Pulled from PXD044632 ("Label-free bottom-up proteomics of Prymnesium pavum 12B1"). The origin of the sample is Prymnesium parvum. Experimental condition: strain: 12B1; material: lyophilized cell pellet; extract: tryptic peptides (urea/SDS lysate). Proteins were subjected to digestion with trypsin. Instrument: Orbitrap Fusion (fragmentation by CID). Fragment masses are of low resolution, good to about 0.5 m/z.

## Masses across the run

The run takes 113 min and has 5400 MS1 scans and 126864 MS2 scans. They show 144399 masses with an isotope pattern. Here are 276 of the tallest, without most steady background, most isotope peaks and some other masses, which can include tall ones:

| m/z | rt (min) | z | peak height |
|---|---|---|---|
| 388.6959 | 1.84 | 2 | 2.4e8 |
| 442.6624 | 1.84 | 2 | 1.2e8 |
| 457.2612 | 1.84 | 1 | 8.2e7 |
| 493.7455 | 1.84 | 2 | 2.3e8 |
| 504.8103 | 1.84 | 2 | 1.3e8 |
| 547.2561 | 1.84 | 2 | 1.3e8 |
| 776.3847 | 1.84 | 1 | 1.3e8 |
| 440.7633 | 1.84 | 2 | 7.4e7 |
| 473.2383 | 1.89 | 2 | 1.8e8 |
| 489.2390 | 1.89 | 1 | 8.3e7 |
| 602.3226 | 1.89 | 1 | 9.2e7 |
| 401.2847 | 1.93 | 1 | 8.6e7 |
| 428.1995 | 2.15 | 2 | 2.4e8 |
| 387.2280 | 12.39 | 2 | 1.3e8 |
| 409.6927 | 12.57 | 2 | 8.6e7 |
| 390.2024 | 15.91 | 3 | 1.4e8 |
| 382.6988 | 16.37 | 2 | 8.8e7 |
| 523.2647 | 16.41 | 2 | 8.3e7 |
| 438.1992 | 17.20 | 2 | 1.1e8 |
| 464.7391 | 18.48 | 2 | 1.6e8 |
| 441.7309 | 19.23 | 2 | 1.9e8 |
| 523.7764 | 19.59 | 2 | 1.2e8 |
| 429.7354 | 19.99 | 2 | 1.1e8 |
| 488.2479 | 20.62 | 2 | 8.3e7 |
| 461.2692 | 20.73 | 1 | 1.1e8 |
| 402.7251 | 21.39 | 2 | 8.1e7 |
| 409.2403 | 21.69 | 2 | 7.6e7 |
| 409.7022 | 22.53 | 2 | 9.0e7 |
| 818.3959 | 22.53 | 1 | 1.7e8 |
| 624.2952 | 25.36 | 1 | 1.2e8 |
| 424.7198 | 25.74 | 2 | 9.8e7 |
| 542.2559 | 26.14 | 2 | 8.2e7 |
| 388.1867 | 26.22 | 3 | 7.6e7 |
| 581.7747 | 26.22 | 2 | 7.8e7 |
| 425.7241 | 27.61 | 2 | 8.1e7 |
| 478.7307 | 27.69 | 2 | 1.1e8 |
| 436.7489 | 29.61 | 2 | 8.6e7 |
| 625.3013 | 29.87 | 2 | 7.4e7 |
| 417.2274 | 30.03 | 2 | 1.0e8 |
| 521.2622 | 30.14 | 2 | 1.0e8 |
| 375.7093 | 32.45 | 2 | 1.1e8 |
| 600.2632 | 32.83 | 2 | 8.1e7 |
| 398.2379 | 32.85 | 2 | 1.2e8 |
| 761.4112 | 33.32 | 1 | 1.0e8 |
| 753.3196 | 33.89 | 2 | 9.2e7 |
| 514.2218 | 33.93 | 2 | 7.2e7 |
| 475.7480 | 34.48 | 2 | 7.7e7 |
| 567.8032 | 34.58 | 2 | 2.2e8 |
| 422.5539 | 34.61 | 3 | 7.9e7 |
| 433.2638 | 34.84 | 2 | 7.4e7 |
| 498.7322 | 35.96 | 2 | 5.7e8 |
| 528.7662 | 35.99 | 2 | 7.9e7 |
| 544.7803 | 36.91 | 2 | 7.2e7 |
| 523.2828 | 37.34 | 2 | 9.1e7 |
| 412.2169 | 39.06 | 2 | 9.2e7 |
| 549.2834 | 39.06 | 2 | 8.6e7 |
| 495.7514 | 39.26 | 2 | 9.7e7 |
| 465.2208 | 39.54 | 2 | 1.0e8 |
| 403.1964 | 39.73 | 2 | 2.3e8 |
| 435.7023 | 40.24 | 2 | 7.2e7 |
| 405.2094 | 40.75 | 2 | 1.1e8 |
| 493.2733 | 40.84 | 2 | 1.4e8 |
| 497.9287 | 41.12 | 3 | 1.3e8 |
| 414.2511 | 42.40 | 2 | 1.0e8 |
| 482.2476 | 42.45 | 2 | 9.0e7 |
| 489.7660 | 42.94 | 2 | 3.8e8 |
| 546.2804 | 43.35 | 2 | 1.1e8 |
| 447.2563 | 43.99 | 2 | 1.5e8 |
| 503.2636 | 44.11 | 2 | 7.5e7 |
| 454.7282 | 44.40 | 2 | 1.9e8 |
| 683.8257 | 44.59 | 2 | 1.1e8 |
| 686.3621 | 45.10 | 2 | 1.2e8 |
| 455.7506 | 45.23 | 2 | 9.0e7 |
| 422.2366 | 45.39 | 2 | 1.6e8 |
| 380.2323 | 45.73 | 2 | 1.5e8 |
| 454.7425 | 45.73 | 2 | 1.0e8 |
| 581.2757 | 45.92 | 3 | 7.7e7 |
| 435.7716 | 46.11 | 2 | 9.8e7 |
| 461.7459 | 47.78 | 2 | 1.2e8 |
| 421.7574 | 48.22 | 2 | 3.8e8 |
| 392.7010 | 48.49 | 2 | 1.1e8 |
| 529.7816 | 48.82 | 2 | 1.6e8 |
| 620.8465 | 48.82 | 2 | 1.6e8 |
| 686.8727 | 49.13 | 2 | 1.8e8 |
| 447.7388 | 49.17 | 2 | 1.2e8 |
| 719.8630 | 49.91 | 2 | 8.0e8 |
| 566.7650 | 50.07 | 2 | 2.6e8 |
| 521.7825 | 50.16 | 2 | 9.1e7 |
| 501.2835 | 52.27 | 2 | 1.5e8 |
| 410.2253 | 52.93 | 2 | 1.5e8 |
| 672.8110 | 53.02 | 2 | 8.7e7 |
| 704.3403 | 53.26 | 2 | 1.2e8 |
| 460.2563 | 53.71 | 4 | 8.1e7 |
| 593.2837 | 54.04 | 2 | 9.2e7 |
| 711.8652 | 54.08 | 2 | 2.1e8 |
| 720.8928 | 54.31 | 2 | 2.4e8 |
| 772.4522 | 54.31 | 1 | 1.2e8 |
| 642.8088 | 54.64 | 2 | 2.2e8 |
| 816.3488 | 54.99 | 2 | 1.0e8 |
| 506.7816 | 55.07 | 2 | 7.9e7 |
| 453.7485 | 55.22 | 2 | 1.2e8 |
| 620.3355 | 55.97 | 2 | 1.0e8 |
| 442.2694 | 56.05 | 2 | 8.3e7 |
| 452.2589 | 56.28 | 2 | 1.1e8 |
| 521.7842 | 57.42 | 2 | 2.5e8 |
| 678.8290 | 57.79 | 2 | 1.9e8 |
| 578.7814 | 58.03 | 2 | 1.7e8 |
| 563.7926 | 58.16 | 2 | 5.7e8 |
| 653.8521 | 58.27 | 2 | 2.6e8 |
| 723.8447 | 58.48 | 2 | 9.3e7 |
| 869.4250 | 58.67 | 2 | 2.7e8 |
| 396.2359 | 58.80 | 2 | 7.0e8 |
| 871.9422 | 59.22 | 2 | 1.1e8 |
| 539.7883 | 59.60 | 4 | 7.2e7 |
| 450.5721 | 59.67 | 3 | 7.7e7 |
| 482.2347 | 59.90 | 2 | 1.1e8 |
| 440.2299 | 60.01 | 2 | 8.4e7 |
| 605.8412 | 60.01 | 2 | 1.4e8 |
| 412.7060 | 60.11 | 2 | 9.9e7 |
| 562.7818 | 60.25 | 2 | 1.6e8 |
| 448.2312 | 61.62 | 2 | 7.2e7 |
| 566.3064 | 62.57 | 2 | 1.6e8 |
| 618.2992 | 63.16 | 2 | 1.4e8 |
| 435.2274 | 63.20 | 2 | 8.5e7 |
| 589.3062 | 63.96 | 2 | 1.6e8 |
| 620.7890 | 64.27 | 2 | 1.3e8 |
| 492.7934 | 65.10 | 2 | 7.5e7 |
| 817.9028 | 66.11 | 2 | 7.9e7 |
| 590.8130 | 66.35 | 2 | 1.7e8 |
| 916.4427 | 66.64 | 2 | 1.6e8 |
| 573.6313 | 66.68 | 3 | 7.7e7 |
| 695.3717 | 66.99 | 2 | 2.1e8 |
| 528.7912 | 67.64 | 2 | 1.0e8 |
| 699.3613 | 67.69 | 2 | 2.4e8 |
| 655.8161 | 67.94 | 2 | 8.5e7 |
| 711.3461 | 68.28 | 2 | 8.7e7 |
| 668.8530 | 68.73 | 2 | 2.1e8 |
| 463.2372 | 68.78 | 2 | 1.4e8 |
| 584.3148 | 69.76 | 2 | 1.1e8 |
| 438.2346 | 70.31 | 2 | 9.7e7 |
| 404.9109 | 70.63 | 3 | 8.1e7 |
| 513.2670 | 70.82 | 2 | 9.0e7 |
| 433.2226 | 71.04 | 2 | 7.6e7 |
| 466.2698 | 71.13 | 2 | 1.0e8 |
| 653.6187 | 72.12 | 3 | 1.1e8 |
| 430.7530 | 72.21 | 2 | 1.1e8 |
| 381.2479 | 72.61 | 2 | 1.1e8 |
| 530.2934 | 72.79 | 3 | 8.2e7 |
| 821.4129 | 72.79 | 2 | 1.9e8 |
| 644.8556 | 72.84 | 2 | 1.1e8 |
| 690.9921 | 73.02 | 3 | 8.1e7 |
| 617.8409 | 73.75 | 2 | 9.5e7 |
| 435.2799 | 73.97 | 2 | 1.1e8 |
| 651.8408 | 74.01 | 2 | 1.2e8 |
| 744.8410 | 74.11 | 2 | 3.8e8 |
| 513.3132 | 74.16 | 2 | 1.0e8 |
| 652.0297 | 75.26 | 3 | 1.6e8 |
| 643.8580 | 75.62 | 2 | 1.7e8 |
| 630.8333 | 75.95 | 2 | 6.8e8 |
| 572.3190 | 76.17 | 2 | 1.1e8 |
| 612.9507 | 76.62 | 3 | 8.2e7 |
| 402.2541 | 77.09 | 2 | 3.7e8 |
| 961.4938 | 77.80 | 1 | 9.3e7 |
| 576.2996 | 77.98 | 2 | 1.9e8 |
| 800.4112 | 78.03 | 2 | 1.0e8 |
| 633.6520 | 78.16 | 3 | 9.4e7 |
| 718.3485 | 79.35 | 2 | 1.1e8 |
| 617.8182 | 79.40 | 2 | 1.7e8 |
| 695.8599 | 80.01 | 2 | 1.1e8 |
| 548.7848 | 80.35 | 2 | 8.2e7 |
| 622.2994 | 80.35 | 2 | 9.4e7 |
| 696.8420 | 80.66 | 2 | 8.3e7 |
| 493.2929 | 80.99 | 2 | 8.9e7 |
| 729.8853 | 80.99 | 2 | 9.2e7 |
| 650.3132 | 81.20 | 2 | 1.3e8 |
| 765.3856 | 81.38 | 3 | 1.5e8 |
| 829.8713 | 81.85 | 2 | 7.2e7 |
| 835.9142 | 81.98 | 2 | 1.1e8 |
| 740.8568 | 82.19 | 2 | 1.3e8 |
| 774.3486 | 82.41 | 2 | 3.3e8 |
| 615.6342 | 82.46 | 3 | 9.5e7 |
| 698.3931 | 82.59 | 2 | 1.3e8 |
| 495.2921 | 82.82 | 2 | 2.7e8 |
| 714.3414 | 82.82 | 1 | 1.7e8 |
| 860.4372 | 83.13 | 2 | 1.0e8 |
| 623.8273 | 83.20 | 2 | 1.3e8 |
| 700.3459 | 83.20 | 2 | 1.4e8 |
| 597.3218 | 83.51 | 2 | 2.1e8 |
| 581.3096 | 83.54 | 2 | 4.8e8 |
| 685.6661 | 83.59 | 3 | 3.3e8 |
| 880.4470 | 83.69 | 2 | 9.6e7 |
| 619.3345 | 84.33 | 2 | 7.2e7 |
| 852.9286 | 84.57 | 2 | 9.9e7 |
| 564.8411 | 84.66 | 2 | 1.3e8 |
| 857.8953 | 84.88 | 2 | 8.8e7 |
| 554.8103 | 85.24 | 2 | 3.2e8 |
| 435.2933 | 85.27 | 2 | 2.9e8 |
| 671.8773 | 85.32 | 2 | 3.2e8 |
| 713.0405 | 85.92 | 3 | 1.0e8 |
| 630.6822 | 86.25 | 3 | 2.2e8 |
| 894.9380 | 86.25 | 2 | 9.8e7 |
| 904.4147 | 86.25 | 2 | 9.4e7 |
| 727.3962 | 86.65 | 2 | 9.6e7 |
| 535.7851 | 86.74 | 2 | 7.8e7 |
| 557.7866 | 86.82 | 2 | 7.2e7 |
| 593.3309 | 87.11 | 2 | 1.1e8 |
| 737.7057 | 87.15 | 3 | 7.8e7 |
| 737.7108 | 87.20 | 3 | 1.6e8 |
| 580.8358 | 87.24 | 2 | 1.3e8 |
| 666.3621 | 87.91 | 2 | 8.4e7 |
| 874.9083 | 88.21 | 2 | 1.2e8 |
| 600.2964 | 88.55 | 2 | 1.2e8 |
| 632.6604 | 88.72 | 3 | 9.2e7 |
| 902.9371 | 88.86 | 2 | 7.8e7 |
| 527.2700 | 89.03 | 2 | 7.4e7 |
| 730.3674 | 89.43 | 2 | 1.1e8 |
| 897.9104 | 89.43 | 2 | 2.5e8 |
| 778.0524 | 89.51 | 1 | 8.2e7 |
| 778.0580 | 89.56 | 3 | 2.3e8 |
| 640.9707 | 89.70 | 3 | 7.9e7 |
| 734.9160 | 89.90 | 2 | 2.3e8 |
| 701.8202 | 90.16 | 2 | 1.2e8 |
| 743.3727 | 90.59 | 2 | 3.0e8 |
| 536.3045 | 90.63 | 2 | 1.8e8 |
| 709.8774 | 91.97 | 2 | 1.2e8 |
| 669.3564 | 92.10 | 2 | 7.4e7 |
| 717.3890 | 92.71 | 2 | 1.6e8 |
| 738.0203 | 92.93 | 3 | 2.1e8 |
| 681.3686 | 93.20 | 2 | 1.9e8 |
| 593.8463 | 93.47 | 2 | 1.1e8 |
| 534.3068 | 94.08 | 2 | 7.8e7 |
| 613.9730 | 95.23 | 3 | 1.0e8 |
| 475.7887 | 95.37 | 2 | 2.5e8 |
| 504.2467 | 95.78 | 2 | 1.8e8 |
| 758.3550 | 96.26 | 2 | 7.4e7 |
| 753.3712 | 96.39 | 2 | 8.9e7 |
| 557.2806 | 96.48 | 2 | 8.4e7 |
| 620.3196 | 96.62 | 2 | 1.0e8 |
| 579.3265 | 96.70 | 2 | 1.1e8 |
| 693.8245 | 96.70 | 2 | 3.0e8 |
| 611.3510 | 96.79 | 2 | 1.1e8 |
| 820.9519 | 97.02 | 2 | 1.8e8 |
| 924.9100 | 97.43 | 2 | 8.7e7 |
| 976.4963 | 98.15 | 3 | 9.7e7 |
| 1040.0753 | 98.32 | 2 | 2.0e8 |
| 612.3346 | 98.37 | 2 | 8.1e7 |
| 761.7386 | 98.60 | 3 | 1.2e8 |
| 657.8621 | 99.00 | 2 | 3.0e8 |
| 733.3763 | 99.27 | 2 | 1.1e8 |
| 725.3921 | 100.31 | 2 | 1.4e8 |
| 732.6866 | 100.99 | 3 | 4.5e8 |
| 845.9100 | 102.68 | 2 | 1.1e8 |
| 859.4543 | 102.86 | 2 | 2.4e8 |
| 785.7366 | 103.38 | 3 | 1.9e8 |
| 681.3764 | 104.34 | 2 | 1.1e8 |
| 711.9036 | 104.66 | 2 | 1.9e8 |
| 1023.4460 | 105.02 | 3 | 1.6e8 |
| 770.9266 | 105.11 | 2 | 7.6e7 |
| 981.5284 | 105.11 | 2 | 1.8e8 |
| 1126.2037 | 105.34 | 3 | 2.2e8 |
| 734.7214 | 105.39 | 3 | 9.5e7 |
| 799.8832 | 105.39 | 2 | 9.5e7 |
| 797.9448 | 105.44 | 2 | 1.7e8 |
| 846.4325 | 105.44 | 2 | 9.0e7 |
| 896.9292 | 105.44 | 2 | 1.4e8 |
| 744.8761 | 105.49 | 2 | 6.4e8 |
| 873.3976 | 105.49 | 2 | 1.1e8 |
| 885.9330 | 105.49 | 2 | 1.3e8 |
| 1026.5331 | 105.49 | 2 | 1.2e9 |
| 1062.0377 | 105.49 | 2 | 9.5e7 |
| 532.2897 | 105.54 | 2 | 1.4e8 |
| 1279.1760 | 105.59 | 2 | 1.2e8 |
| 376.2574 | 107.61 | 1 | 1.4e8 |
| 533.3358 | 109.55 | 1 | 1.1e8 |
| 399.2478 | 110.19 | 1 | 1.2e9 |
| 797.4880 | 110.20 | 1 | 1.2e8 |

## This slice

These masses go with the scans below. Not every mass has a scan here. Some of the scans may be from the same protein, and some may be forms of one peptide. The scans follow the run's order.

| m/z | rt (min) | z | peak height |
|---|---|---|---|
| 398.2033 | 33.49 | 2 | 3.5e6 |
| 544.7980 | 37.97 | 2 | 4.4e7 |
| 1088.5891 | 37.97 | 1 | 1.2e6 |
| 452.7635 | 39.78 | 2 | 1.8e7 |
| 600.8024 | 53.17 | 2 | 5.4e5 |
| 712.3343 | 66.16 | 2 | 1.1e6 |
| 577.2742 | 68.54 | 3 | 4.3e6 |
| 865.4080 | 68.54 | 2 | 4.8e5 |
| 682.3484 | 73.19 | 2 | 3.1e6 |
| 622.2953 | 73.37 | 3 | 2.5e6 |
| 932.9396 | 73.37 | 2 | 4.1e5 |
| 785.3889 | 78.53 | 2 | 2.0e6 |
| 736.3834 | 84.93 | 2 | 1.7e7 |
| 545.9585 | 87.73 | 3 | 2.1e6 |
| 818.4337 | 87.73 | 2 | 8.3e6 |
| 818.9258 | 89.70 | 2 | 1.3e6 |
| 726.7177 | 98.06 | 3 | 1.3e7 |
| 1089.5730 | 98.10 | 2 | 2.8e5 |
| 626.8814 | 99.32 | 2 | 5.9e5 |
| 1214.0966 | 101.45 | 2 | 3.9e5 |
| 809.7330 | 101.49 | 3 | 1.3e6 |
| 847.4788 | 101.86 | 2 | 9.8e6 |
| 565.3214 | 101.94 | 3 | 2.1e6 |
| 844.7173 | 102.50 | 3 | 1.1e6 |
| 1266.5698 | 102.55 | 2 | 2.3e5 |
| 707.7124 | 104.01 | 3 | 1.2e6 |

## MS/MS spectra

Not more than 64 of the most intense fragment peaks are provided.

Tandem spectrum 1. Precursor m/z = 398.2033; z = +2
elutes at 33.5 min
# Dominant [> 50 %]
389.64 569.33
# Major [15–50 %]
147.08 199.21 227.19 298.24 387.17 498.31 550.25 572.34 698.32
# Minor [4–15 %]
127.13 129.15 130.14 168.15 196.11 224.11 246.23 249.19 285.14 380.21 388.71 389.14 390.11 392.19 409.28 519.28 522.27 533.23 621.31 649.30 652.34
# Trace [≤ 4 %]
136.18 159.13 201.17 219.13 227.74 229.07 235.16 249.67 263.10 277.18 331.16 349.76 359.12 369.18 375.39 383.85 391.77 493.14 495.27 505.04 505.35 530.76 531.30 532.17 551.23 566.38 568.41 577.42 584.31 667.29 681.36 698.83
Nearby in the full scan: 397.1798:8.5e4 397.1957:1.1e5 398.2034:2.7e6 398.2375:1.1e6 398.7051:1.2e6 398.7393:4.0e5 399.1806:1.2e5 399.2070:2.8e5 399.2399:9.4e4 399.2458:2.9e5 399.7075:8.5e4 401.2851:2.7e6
Labelled peaks: none
First choice: no peptide assigned

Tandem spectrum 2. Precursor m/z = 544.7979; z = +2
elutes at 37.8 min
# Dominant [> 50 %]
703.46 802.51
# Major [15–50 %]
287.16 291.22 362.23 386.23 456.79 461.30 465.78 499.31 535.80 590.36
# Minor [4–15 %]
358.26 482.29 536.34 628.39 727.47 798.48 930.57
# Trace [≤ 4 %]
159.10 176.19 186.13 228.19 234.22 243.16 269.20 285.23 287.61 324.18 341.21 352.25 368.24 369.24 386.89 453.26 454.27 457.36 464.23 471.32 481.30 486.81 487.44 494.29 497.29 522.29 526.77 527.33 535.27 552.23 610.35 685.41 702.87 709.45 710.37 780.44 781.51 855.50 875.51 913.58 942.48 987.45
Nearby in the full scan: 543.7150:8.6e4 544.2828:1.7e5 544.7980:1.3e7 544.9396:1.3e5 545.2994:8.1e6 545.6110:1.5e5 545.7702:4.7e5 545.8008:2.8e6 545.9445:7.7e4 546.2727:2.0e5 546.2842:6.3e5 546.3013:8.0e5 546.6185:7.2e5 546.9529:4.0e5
Labelled peaks: y7 = 703.46 | y8 = 802.51 | y6 = 590.36 | b4 = 386.23 | b3 = 287.16 | y9++ = 465.78 | b5 = 499.31 | y3 = 291.22 | y9-H2O++ = 456.79 | y5 = 461.30 | y4 = 362.23 | parent-H2O++ = 535.80 | b8 = 798.48 | a4 = 358.26 | b7 = 727.47 | b6 = 628.39 | y9 = 930.57 | b5-NH3 = 482.29 | b5-H2O = 481.30 | y10++ = 494.29 | b8-H2O = 780.44 | a5 = 471.32 | b9 = 855.50 | y2 = 234.22 | b10 = 942.48 | b4-H2O = 368.24 | b2 = 159.10 | b6-H2O = 610.35
First choice: TGQVLEVAGSK (prob. 0.99)

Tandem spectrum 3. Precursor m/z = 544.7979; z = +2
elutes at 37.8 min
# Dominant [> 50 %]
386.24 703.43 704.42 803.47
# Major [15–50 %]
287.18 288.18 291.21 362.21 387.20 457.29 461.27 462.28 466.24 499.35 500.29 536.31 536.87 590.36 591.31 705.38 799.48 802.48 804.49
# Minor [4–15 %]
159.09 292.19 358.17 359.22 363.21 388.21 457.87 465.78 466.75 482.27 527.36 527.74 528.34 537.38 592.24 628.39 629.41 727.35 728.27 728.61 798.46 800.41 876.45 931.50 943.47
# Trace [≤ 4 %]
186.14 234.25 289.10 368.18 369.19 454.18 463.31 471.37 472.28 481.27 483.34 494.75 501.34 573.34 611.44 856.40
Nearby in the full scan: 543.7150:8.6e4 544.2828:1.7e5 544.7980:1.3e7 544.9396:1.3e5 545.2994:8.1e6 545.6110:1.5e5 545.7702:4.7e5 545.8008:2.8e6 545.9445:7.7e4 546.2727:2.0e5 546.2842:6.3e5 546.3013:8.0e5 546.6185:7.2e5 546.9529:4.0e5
The same precursor as scan 2 and at about the same time. The peaks in common include scan 2's y2, y3, y4, y5, y6, y7, y8 and y9++.
Labelled peaks: b4 = 386.24 | y7 = 703.43 | b3 = 287.18 | y6 = 590.36 | y9++ = 466.24 | y8 = 802.48 | b5 = 499.35 | y3 = 291.21 | y4 = 362.21 | y5 = 461.27 | a4 = 358.17 | b6 = 628.39 | b5-NH3 = 482.27 | b8 = 798.46 | b7 = 727.35 | b2 = 159.09 | b4-NH3 = 369.19 | b5-H2O = 481.27 | y2 = 234.25 | b4-H2O = 368.18 | y6-NH3 = 573.34 | a5 = 471.37
First choice: TGQVLEVAGSK (prob. 0.99)

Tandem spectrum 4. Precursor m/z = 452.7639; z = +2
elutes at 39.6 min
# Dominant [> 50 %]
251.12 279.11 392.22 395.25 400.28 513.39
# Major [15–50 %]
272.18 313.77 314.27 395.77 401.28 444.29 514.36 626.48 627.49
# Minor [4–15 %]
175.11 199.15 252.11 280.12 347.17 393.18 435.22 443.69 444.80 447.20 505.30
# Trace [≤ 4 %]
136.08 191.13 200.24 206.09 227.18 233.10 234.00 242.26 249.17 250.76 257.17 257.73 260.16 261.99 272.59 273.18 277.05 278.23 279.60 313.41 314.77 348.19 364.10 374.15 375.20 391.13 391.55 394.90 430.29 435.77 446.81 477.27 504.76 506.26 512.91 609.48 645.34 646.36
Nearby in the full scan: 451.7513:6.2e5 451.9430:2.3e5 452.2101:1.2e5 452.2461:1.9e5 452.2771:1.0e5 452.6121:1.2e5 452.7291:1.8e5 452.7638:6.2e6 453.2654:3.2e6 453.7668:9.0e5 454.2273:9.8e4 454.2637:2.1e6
Labelled peaks: y4 = 513.39 | y3 = 400.28 | b2 = 279.11 | b3 = 392.22 | y6++ = 395.25 | a2 = 251.12 | y5++ = 313.77 | y5 = 626.48 | y4 isotope = 514.36 | y2 = 272.18 | y3 isotope = 401.28 | y5 isotope = 627.49 | parent-H2O++ = 443.69 | b3 isotope = 393.18 | b4 = 505.30 | y1 = 175.11 | b4 isotope = 506.26 | b3-H2O = 374.15
First choice: DYLIKPR (prob. 0.99)

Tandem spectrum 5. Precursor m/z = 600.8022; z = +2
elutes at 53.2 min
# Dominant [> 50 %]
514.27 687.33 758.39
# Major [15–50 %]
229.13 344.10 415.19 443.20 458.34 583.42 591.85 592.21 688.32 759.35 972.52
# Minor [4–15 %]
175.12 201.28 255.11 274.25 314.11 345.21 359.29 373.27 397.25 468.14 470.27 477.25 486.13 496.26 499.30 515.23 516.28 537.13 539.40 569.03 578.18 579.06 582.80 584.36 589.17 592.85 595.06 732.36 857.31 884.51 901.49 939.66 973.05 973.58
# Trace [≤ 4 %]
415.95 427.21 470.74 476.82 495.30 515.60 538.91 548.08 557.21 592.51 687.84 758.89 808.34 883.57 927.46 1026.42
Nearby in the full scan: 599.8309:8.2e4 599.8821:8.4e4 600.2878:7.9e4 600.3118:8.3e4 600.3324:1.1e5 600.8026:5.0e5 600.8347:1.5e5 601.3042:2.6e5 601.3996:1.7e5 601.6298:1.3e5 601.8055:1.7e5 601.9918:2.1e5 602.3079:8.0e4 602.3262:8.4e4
Labelled peaks: y6 = 687.33 | b5 = 514.27 | y7 = 758.39 | b4 = 443.20 | y9 = 972.52 | parent-H2O++ = 592.21 | y4-H2O = 458.34 | b3 = 344.10 | a4 = 415.19 | b2 = 229.13 | b5 isotope = 515.23 | y8 = 857.31 | b5-H2O = 496.26 | y3 = 345.21 | y1 = 175.12 | y2 = 274.25 | b10 = 1026.42 | b9 = 927.46
First choice: VEDVAPNMAVR (prob. 0.99)

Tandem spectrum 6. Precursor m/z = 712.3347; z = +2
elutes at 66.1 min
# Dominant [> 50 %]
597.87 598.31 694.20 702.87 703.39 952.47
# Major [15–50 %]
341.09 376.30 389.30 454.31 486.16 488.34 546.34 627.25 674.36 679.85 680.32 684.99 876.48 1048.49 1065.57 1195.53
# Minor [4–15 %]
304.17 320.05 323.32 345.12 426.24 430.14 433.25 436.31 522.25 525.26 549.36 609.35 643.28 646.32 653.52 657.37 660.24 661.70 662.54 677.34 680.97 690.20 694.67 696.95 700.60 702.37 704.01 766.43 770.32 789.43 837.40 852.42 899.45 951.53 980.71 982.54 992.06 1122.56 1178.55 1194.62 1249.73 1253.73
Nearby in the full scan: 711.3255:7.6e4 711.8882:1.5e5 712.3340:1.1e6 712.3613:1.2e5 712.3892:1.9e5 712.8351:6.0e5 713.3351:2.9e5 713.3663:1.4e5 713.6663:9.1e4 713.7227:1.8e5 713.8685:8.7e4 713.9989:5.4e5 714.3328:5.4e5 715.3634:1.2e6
Labelled peaks: parent-H2O++ = 703.39 | y8 = 952.47 | y11++ = 627.25 | b5-H2O = 454.31 | y5 = 546.34 | b4-H2O = 341.09 | y9 = 1065.57 | y3 = 345.12 | y6 = 677.34 | y7 = 837.40 | b12 = 1249.73 | y11 = 1253.73 | b11 = 1178.55
First choice: GISTIDC(cam)MNSVAR (prob. 0.99)

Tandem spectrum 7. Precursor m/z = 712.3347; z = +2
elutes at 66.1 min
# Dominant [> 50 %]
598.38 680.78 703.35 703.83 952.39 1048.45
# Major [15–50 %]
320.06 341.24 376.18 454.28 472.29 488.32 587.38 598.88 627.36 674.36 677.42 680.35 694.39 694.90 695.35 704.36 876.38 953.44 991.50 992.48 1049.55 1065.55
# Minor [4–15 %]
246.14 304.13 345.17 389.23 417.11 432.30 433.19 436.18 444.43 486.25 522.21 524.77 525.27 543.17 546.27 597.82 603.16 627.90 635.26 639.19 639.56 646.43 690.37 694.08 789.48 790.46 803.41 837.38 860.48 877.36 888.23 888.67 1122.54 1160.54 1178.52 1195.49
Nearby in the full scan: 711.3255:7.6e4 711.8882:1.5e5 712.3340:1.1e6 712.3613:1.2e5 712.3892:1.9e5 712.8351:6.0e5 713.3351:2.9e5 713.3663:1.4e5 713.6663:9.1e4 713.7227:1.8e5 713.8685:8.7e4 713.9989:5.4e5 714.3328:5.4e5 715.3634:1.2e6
Same precursor as scan 6 and at about the same time. The peaks in common include scan 6's b11, y3, y5, y6, y7, y8, y9 and y11++.
Labelled peaks: parent-H2O++ = 703.35 | y8 = 952.39 | y8 isotope = 953.44 | b5 = 472.29 | y11++ = 627.36 | b4-H2O = 341.24 | y9 = 1065.55 | b5-H2O = 454.28 | b6 = 587.38 | y6 = 677.42 | y4 = 432.30 | y5 = 546.27 | b8-H2O = 860.48 | b11 = 1178.52 | a5 = 444.43 | y7 = 837.38 | b11-H2O = 1160.54 | y2 = 246.14 | y3 = 345.17
First choice: GISTIDC(cam)MNSVAR (prob. 0.99)

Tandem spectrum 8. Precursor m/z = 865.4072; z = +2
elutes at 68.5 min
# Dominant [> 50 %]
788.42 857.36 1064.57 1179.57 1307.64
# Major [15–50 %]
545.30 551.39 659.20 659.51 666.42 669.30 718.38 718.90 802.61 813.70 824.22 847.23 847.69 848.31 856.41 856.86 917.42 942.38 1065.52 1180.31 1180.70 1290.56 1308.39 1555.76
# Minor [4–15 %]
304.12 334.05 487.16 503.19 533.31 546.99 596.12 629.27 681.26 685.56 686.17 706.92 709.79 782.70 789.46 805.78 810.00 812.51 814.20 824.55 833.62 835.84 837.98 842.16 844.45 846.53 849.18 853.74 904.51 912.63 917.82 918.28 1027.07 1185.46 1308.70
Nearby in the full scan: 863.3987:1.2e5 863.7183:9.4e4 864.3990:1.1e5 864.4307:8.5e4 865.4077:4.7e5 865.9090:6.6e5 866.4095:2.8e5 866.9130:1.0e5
Labelled peaks: y11 = 1307.64 | y10 = 1179.57 | y9 = 1064.57 | parent-NH3++ = 857.36 | y7 = 788.42 | parent-H2O++ = 856.86 | b5 = 666.42 | y9 isotope = 1065.52 | y8 = 917.42 | b4 = 551.39 | y6 = 659.51 | b13 = 1555.76 | y5 = 545.30 | b7 = 942.38 | y12++ = 718.38 | b4-H2O = 533.31 | y2 = 304.12 | b9 = 1185.46 | y7 isotope = 789.46
First choice: FFKQDFEENGALER (prob. 0.99)

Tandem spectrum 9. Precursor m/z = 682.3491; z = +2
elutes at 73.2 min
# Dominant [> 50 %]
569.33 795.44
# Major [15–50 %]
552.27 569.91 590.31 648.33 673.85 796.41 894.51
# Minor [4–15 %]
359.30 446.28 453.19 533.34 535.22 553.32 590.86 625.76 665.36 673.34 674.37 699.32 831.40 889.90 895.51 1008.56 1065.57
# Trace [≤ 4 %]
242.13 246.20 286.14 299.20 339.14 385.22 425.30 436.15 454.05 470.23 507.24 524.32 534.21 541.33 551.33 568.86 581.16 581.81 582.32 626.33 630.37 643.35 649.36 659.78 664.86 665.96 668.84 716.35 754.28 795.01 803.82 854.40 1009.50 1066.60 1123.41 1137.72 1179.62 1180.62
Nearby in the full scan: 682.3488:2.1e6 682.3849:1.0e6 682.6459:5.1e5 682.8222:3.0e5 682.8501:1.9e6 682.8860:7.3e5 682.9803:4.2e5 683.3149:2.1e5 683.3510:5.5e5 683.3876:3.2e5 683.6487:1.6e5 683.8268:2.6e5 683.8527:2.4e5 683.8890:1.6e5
Labelled peaks: b6 = 569.33 | y7 = 795.44 | b6-NH3 = 552.27 | y7 isotope = 796.41 | y6 = 648.33 | y11++ = 590.31 | y8 = 894.51 | parent-H2O++ = 673.34 | y5 = 533.34 | b5-NH3 = 453.19 | y10 = 1065.57 | y4 = 446.28 | y9 = 1008.56 | y8 isotope = 895.51 | y3 = 359.30 | b6-NH3 isotope = 553.32 | b8 = 831.40 | b7-NH3 = 699.32 | y6 isotope = 649.36 | y11 = 1179.62 | y2 = 246.20 | y10 isotope = 1066.60 | b5 = 470.23 | y5 isotope = 534.21 | y9 isotope = 1009.50 | b3 = 299.20 | b7 = 716.35 | b5-NH3 isotope = 454.05 | b6-H2O = 551.33 | y11 isotope = 1180.62 | y6-H2O = 630.37
First choice: LANGNVFDSSLAR (prob. 0.99)

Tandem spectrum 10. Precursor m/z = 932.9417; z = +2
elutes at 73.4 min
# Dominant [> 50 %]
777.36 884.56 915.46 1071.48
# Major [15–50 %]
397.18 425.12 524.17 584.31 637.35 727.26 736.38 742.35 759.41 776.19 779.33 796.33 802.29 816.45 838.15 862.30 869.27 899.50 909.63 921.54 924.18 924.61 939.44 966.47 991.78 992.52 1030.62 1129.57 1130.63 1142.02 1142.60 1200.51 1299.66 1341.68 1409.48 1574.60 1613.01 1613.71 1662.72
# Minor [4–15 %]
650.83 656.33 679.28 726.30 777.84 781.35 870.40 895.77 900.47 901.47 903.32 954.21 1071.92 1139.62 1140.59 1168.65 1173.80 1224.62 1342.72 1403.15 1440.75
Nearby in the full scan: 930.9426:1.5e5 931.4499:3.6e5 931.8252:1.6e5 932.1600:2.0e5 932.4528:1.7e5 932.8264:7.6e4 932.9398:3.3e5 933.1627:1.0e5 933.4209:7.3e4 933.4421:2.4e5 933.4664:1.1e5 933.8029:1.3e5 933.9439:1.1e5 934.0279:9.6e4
Labelled peaks: y8 = 899.50 | y12 = 1341.68 | parent-H2O++ = 924.18 | b10 = 1129.57 | y7 = 736.38 | b11 = 1200.51 | b10 isotope = 1130.63 | b5 = 524.17 | b4 = 425.12 | a4 = 397.18 | b9 = 966.47 | y13 = 1440.75 | y12 isotope = 1342.72 | y8 isotope = 900.47 | y10 = 1140.59
First choice: DHGDVSNQLYANYAIGK (prob. 0.90)

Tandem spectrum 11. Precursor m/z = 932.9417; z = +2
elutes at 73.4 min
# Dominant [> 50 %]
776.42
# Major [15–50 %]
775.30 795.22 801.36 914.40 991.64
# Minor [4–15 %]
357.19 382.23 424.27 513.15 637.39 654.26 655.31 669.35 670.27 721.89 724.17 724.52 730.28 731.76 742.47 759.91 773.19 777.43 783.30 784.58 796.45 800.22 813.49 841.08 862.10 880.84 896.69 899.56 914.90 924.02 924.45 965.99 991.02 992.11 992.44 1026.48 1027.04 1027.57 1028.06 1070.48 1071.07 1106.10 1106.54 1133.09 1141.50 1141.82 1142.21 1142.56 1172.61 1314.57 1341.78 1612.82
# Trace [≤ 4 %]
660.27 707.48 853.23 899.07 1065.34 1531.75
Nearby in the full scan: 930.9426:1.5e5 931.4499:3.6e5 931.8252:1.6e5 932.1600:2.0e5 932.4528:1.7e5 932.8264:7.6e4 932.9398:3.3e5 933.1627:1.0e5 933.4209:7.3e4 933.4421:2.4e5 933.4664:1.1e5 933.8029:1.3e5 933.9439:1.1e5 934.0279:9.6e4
Labelled peaks: b14++ = 775.30 | parent-H2O++ = 924.02 | y15 = 1612.82 | y12 = 1341.78 | y8 = 899.56 | b12 = 1314.57 | a11 = 1172.61 | b8 = 853.23 | b14-NH3 = 1531.75
First choice: DHGDVSNQLYANYAIGK (prob. 0.90)

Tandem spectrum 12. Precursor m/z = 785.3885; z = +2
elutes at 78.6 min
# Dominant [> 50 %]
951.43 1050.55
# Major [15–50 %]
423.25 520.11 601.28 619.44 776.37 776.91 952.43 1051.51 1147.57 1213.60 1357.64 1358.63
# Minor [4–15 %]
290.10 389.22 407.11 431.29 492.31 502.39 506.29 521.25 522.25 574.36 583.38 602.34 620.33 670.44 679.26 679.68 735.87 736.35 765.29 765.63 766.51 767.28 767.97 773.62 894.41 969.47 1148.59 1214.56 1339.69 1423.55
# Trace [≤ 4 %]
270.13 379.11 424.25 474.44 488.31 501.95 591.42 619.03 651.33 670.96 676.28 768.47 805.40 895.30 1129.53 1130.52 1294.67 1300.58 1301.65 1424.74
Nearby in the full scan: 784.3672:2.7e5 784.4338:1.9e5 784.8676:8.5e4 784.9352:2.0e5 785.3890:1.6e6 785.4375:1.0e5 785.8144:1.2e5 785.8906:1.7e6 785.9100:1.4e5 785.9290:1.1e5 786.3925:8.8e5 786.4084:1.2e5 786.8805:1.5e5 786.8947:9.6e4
Labelled peaks: y8 = 951.43 | y9 = 1050.55 | y12 = 1357.64 | y8 isotope = 952.43 | b6 = 619.44 | y3 = 423.25 | parent-H2O++ = 776.37 | y12 isotope = 1358.63 | y9 isotope = 1051.51 | y10 = 1213.60 | b6-H2O = 601.28 | b5 = 520.11 | b11 = 1147.57 | y7 = 894.41 | y4 = 522.25 | b5-H2O = 502.39 | y10 isotope = 1214.56 | a5 = 492.31 | b6 isotope = 620.33 | y6 = 765.29 | y13++ = 735.87 | b11 isotope = 1148.59 | y12-H2O = 1339.69 | b13 = 1423.55 | b5 isotope = 521.25 | b12 = 1294.67 | b11-NH3 = 1130.52 | a6 = 591.42 | b13 isotope = 1424.74 | y3 isotope = 424.25 | y11 = 1300.58 | b8 = 805.40 | y11 isotope = 1301.65 | b3 = 270.13 | y5 = 651.33 | y7 isotope = 895.30 | b11-H2O = 1129.53 | b7 = 676.28
First choice: VIGSYVGENEVFEK (prob. 0.99)

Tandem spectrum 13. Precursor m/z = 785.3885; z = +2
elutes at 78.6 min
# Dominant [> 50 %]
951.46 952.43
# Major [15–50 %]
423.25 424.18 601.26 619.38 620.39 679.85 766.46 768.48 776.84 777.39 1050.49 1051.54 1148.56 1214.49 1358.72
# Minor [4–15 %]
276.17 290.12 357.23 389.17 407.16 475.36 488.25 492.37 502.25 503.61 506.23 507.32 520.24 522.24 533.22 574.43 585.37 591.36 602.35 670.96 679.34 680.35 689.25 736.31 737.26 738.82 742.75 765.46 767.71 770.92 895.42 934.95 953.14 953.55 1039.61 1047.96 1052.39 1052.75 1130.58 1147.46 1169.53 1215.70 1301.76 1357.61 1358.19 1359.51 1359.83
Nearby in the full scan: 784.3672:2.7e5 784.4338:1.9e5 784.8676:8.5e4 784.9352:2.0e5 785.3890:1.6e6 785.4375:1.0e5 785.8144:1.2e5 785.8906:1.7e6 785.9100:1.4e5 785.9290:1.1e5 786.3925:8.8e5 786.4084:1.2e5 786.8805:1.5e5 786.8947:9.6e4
Same precursor as scan 12 and at about the same time. Shared peaks include scan 12's b6, b11, y3, y4, y6, y8, y9 and y12.
Labelled peaks: y8 = 951.46 | parent-H2O++ = 776.84 | b6 = 619.38 | y9 = 1050.49 | y3 = 423.25 | b6-H2O = 601.26 | y4 = 522.24 | b5 = 520.24 | b11-NH3 = 1130.58 | b5-H2O = 502.25 | a6 = 591.36 | y12++ = 679.34 | y12 = 1357.61 | a5 = 492.37 | y6 = 765.46 | b4 = 357.23 | b11 = 1147.46 | y2 = 276.17
First choice: VIGSYVGENEVFEK (prob. 0.99)

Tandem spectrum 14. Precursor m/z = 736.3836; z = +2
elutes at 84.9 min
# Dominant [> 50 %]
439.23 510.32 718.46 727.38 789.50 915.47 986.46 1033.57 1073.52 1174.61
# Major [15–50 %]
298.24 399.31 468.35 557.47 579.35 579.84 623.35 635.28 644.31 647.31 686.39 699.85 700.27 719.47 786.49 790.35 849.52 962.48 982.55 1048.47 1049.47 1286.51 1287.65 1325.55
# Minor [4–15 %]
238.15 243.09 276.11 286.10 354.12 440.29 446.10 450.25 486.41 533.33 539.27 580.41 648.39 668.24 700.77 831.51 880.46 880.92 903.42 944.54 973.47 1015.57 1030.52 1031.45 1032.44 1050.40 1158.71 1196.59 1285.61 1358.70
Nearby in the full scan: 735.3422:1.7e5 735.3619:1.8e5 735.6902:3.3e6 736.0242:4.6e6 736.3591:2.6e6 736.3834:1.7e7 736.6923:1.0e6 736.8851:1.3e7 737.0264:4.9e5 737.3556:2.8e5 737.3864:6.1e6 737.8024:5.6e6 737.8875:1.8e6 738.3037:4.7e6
Labelled peaks: y9 = 1073.52 | y10 = 1174.61 | y8 = 986.46 | y4 = 510.32 | parent-H2O++ = 727.38 | y3 = 439.23 | y7 = 915.47 | b10 = 1033.57 | y11 = 1287.65 | y6 = 786.49 | b9 = 962.48 | y11++ = 644.31 | y5 = 623.35 | b4 = 399.31 | b8 = 849.52 | b12 = 1325.55 | b5-H2O = 468.35 | b3 = 298.24 | b7 = 686.39 | b6 = 557.47 | b8-H2O = 831.51 | b10-H2O = 1015.57 | y3 isotope = 440.29 | b6-H2O = 539.27 | y12 = 1358.70 | b11 = 1196.59 | b9-H2O = 944.54 | b5 = 486.41 | y2 = 276.11 | b7-H2O = 668.24
First choice: IALTSAEYLAYEK (prob. 0.99)

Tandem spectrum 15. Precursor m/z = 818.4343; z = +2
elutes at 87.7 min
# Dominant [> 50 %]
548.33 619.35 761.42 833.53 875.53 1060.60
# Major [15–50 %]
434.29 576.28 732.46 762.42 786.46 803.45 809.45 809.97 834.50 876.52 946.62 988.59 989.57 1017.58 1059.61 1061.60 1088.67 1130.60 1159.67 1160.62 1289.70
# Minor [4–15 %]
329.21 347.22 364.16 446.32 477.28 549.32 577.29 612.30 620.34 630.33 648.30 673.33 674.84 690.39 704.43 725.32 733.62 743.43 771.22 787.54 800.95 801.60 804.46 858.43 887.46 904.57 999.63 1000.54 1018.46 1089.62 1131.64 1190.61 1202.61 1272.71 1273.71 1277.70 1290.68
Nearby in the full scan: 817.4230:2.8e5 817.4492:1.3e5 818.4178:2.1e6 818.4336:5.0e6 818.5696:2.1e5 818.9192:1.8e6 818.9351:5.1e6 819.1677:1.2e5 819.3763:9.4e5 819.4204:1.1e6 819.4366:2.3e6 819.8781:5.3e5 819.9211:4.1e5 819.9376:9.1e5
Labelled peaks: y8 = 833.53 | y10 = 1060.60 | y6 = 619.35 | y5 = 548.33 | b7 = 803.45 | y11 = 1159.67 | b7-NH3 = 786.46 | y8 isotope = 834.50 | y7 = 732.46 | y10 isotope = 1061.60 | b9 = 1017.58 | b10 = 1088.67 | b5 = 576.28 | y9 = 946.62 | parent-H2O++ = 809.45 | y4 = 434.29 | y11 isotope = 1160.62 | b8 = 904.57 | b4 = 477.28 | b7 isotope = 804.46 | y5 isotope = 549.32 | b3 = 364.16 | b6 = 690.39 | y6 isotope = 620.34 | y12 = 1272.71 | b6-NH3 = 673.33 | b9-H2O = 999.63 | b10 isotope = 1089.62 | b11 = 1202.61 | b7-NH3 isotope = 787.54 | y12 isotope = 1273.71 | y7 isotope = 733.62 | b9 isotope = 1018.46 | b8-NH3 = 887.46
First choice: YAEIVNITLANGTTR (prob. 0.99)

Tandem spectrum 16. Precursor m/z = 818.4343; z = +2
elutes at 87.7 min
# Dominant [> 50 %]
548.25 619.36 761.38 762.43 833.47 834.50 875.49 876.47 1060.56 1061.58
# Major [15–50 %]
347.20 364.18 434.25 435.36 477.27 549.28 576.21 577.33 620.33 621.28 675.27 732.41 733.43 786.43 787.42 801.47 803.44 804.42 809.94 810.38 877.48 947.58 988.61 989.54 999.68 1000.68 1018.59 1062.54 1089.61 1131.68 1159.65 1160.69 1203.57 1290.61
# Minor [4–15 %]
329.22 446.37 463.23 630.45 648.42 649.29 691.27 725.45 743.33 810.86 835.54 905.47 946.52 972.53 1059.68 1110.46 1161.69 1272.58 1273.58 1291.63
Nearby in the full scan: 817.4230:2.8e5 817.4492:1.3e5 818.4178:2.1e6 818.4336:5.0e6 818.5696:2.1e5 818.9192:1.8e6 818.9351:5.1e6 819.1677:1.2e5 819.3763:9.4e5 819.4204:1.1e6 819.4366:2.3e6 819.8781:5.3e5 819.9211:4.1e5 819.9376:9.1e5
Same precursor as scan 15 and at about the same time. Shared peaks include that scan's y4, y5, y6, y7, y8, y9, y10 and y11.
Labelled peaks: y8 = 833.47 | y10 = 1060.56 | y5 = 548.25 | y6 = 619.36 | b7 = 803.44 | y7 = 732.41 | b7-NH3 = 786.43 | y11 = 1159.65 | y4 = 434.25 | b5 = 576.21 | b3 = 364.18 | b4 = 477.27 | y9 = 946.52
First choice: YAEIVNITLANGTTR (prob. 0.99)

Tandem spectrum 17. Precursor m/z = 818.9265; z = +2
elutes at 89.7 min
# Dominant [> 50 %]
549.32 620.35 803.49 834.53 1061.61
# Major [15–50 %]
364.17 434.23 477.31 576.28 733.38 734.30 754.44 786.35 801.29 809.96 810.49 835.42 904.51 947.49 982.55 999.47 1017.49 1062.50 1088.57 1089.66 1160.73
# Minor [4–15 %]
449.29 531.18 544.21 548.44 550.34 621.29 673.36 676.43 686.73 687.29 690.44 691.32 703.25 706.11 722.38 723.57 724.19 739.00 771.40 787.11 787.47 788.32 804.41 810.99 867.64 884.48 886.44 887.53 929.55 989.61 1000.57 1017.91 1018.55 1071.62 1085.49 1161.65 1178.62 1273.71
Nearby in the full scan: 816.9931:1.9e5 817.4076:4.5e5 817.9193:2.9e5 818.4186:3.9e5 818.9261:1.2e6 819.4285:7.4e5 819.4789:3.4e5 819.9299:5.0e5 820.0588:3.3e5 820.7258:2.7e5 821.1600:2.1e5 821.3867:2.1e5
Relative to scan 15, the neutral mass is about 0.98 Da heavier. Recurring here: scan 15's b4, b5, b6, b7, b8, b9, b10 and y4.
Labelled peaks: y8 = 834.53 | y6 = 620.35 | y5 = 549.32 | y10 = 1061.61 | b7 = 803.49 | y7 = 733.38 | b10 = 1088.57 | parent-H2O++ = 809.96 | y11 = 1160.73 | y8 isotope = 835.42 | y10 isotope = 1062.50 | b5 = 576.28 | b9 = 1017.49 | b8 = 904.51 | y9 = 947.49 | b10 isotope = 1089.66 | b4 = 477.31 | y7 isotope = 734.30 | b3 = 364.17 | y4 = 434.23 | b6-NH3 = 673.36 | y5 isotope = 550.34 | y11 isotope = 1161.65 | b7 isotope = 804.41 | y12 = 1273.71 | b6 = 690.44 | a5 = 548.44 | y6 isotope = 621.29 | b10-NH3 = 1071.62 | b8-NH3 = 887.53 | b8-H2O = 886.44 | b6 isotope = 691.32 | y9-H2O = 929.55 | a4 = 449.29 | a9 = 989.61
First choice: YAEIVNITLAN(deam)GTTR (prob. 0.95)

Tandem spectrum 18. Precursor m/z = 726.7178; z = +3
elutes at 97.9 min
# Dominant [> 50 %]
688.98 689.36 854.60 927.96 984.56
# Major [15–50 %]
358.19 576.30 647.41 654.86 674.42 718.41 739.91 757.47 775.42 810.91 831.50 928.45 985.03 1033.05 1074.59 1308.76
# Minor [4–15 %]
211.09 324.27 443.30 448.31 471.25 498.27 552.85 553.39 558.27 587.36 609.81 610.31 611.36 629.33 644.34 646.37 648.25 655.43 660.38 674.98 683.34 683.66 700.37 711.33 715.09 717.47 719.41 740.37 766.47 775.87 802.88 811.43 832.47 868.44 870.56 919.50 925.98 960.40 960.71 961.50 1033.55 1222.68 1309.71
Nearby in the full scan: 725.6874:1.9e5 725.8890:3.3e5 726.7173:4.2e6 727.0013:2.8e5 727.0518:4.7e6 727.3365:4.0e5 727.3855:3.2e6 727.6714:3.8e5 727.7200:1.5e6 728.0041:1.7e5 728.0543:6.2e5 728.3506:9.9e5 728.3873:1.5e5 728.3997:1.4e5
Labelled peaks: y16++ = 854.60 | y18++ = 984.56 | y17++ = 927.96 | y19+++ = 689.36 | y11++ = 654.86 | y6 = 718.41 | b13++ = 674.42 | y14++ = 775.42 | y13++ = 739.91 | y7 = 831.50 | y15++ = 810.91 | y9 = 1074.59 | y19++ = 1033.05 | y5 = 647.41 | y11 = 1308.76 | b8 = 757.47 | y4 = 576.30 | b9 = 870.56 | a4 = 443.30 | y3 = 448.31 | b7 or y6-H2O = 700.37 | b4 = 471.25 | b3 = 324.27 | b6-H2O = 611.36 | b11++ = 552.85 | b12++ = 609.81 | b2 = 211.09 | y8 = 960.40 | y7 isotope = 832.47 | y12++ = 711.33 | y5 isotope = 648.25 | y6 isotope = 719.41 | y11 isotope = 1309.71
First choice: IPLFSAAGLPHNEIAAQIC(cam)R (prob. 0.99)

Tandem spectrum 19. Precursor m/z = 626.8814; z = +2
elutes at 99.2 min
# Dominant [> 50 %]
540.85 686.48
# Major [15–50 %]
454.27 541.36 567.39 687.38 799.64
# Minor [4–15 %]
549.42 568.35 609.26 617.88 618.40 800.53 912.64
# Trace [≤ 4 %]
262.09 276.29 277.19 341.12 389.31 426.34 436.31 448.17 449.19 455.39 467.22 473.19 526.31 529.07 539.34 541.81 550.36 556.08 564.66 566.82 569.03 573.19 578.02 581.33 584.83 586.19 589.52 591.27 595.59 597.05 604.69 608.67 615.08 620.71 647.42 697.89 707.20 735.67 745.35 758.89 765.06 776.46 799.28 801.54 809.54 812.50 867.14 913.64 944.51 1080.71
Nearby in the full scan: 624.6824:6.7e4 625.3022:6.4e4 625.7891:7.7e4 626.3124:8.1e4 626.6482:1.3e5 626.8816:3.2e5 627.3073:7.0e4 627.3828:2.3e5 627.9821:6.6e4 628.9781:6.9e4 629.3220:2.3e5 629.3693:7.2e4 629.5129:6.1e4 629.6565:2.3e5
Labelled peaks: y10++ = 540.85 | y6 = 686.48 | b6 = 567.39 | y6 isotope = 687.38 | b5 = 454.27 | y7 = 799.64 | b6-H2O = 549.42 | y7 isotope = 800.53 | y8 = 912.64 | parent-H2O++ = 617.88 | b6 isotope = 568.35 | a6 = 539.34 | y3 = 389.31 | y8 isotope = 913.64 | b4 = 341.12 | b5 isotope = 455.39 | b7-NH3 = 647.42 | b6-H2O isotope = 550.36
First choice: ATPALLPSLLTR (prob. 0.99)

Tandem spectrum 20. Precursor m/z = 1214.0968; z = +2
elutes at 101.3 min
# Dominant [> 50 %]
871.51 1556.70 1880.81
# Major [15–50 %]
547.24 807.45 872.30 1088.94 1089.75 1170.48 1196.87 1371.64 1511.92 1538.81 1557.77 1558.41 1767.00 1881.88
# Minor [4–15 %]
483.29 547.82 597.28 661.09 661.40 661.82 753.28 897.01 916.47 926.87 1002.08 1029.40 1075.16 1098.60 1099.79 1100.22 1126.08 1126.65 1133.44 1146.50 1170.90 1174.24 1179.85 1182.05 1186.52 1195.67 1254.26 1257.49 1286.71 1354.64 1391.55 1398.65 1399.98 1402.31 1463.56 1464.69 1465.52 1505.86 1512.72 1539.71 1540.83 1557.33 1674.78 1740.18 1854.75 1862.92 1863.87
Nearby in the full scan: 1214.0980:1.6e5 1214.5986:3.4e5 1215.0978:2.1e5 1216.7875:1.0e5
Labelled peaks: y7 = 871.51 | b18 = 1880.81 | b15 = 1556.70 | y4 = 547.24 | y10 = 1170.48 | b18 isotope = 1881.88 | y13 = 1511.92 | b17 = 1767.00 | b13 = 1371.64 | b15-H2O = 1538.81 | y5 = 661.40 | b10 = 1029.40 | b12 = 1257.49 | b9 = 916.47 | b18-H2O = 1862.92 | y12 = 1398.65 | y13 isotope = 1512.72 | b11-H2O = 1126.65 | b8 = 753.28 | y14 = 1674.78 | b13-NH3 = 1354.64
First choice: GPAVLAEDYLDINGQPINPQM(ox)R (prob. 0.90)

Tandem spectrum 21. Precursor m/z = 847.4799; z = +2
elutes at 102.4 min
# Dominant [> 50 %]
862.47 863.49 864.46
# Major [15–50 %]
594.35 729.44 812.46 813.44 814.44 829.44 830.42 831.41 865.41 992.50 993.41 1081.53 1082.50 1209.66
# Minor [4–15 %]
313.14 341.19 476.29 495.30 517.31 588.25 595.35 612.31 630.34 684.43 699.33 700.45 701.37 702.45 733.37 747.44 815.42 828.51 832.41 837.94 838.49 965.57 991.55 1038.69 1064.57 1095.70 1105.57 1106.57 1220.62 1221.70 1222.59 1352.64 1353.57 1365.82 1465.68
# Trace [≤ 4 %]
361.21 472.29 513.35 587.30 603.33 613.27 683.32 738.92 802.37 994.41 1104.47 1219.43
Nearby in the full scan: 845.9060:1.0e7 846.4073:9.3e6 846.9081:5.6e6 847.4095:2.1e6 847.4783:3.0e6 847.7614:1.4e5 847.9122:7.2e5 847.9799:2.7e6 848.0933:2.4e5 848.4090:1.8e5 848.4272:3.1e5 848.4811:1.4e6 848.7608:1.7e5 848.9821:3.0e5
Labelled peaks: y11 = 1209.66 | y6 = 729.44 | y14++ = 747.44 | y10 = 1095.70 | y9 = 1038.69 | y5 = 630.34 | y13 = 1365.82 | y5-H2O = 612.31 | y4 = 517.31 | b10 = 965.57 | y7 = 828.51 | b11 = 1064.57 | y13++ = 683.32
First choice: TVQGVNGPLVVLENVR (prob. 0.90)

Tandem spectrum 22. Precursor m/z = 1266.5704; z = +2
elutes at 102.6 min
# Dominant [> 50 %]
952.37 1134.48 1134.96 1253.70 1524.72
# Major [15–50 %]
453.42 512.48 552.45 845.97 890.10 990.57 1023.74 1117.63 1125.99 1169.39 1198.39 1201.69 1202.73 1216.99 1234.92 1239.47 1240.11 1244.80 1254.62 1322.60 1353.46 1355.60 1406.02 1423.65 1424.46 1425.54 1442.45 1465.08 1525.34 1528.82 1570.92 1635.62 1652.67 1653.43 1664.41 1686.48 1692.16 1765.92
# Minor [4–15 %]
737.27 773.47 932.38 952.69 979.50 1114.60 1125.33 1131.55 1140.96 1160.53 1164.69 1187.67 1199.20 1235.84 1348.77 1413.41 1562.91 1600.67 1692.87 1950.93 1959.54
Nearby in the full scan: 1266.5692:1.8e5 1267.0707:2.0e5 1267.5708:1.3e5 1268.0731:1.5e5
Labelled peaks: y11 = 1253.70 | y20++ = 1134.48 | y8 = 952.37 | y14 = 1524.72 | y13 = 1423.65 | y15 = 1652.67 | y13 isotope = 1424.46 | y11 isotope = 1254.62 | y16 = 1765.92
First choice: TYPEEM(ox)IQTGISTIDC(cam)MNSVAR (prob. 0.90)

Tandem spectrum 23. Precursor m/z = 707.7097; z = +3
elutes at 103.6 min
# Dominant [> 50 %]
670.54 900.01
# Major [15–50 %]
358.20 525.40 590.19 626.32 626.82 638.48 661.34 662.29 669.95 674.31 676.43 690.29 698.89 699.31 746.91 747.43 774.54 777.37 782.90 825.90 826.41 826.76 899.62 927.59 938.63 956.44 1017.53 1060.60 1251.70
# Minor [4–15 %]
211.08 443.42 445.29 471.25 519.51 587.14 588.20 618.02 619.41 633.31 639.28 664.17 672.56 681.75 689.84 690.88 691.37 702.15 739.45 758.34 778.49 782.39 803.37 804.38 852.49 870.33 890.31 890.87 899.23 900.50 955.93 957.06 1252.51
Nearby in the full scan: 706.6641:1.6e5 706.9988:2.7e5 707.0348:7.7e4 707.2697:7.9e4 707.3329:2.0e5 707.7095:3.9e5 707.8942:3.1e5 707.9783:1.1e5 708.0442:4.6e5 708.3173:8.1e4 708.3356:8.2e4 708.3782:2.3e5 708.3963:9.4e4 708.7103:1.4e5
Compared with scan 18, this peptide measures about 57.02 Da lighter. Recurring here: that scan's b2, b4 and b9. Moved by the same mass: scan 18's y5 to 590.19, y6 to 661.34, y7 to 774.54, y9 to 1017.53, y11 to 1251.70.
Labelled peaks: y18++ = 956.44 | y16++ = 826.41 | y11++ = 626.32 | y6 = 661.34 | y17++ = 899.62 | y9 = 1017.53 | y15++ = 782.90 | y14++ = 746.91 | y7 = 774.54 | y5 = 590.19 | y11 = 1251.70 | y11 isotope = 1252.51 | b9 = 870.33 | b4 = 471.25 | b8-H2O = 739.45 | b9-H2O = 852.49 | b2 = 211.08
First choice: IPLFSAAGLPHNEIAAQICR (prob. 0.99)

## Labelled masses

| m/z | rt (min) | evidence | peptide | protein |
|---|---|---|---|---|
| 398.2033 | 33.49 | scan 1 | not assigned | - |
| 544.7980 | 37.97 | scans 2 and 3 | TGQVLEVAGSK | Vacuolar proton pump subunit B (A0AB34JWJ6) |
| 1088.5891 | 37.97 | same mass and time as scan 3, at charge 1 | TGQVLEVAGSK | Vacuolar proton pump subunit B (A0AB34JWJ6) |
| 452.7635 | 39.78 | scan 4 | DYLIKPR | Vacuolar proton pump subunit B (A0AB34JWJ6) |
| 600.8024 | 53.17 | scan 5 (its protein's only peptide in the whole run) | VEDVAPNMAVR | ParB/Sulfiredoxin domain-containing protein (A0AB34J6W7) (rests on one peptide) |
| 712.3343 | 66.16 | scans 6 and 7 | GISTIDC(cam)MNSVAR | Vacuolar proton pump subunit B (A0AB34JWJ6) |
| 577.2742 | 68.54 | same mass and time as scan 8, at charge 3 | FFKQDFEENGALER | Vacuolar proton pump subunit B (A0AB34JWJ6) |
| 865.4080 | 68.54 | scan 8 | FFKQDFEENGALER | Vacuolar proton pump subunit B (A0AB34JWJ6) |
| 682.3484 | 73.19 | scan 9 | LANGNVFDSSLAR | peptidylprolyl isomerase (A0AB34J3K9) |
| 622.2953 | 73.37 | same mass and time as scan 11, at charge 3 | DHGDVSNQLYANYAIGK | Vacuolar proton pump subunit B (A0AB34JWJ6) |
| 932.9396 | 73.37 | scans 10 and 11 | DHGDVSNQLYANYAIGK | Vacuolar proton pump subunit B (A0AB34JWJ6) |
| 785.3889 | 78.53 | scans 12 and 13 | VIGSYVGENEVFEK | 3-oxoacid CoA-transferase (A0AB34IT38) |
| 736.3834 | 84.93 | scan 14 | IALTSAEYLAYEK | Vacuolar proton pump subunit B (A0AB34JWJ6) |
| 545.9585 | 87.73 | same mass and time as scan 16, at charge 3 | YAEIVNITLANGTTR | Vacuolar proton pump subunit B (A0AB34JWJ6) |
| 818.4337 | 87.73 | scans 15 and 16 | YAEIVNITLANGTTR | Vacuolar proton pump subunit B (A0AB34JWJ6) |
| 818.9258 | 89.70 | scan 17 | YAEIVNITLAN(deam)GTTR | Vacuolar proton pump subunit B (A0AB34JWJ6) |
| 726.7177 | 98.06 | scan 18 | IPLFSAAGLPHNEIAAQIC(cam)R | Vacuolar proton pump subunit B (A0AB34JWJ6) |
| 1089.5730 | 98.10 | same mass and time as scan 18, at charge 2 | IPLFSAAGLPHNEIAAQIC(cam)R | Vacuolar proton pump subunit B (A0AB34JWJ6) |
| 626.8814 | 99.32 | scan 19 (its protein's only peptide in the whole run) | ATPALLPSLLTR | Ubiquinone biosynthesis protein (A0AB34J6P0) (rests on one peptide) |
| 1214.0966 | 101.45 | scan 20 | GPAVLAEDYLDINGQPINPQM(ox)R | Vacuolar proton pump subunit B (A0AB34JWJ6) |
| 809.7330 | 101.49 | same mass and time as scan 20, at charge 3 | GPAVLAEDYLDINGQPINPQM(ox)R | Vacuolar proton pump subunit B (A0AB34JWJ6) |
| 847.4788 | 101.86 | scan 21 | TVQGVNGPLVVLENVR | Vacuolar proton pump subunit B (A0AB34JWJ6) |
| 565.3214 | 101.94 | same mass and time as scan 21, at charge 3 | TVQGVNGPLVVLENVR | Vacuolar proton pump subunit B (A0AB34JWJ6) |
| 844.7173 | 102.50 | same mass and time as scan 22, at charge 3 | TYPEEM(ox)IQTGISTIDC(cam)MNSVAR | Vacuolar proton pump subunit B (A0AB34JWJ6) |
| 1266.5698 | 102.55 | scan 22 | TYPEEM(ox)IQTGISTIDC(cam)MNSVAR | Vacuolar proton pump subunit B (A0AB34JWJ6) |
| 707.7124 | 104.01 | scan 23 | IPLFSAAGLPHNEIAAQICR | Vacuolar proton pump subunit B (A0AB34JWJ6) |

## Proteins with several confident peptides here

- Scans 2, 3, 4, 6, 7, 8, 10, 11, 14, 15, 16, 17, 18, 20, 21, 22 and 23: 11 peptides of Vacuolar proton pump subunit B (AB1Y20_020079, A0AB34JWJ6). These scans cover residues 13-19, 24-39, 43-68, 117-160, 164-183, 220-233, 254-266 and 391-407 of its 485 residues.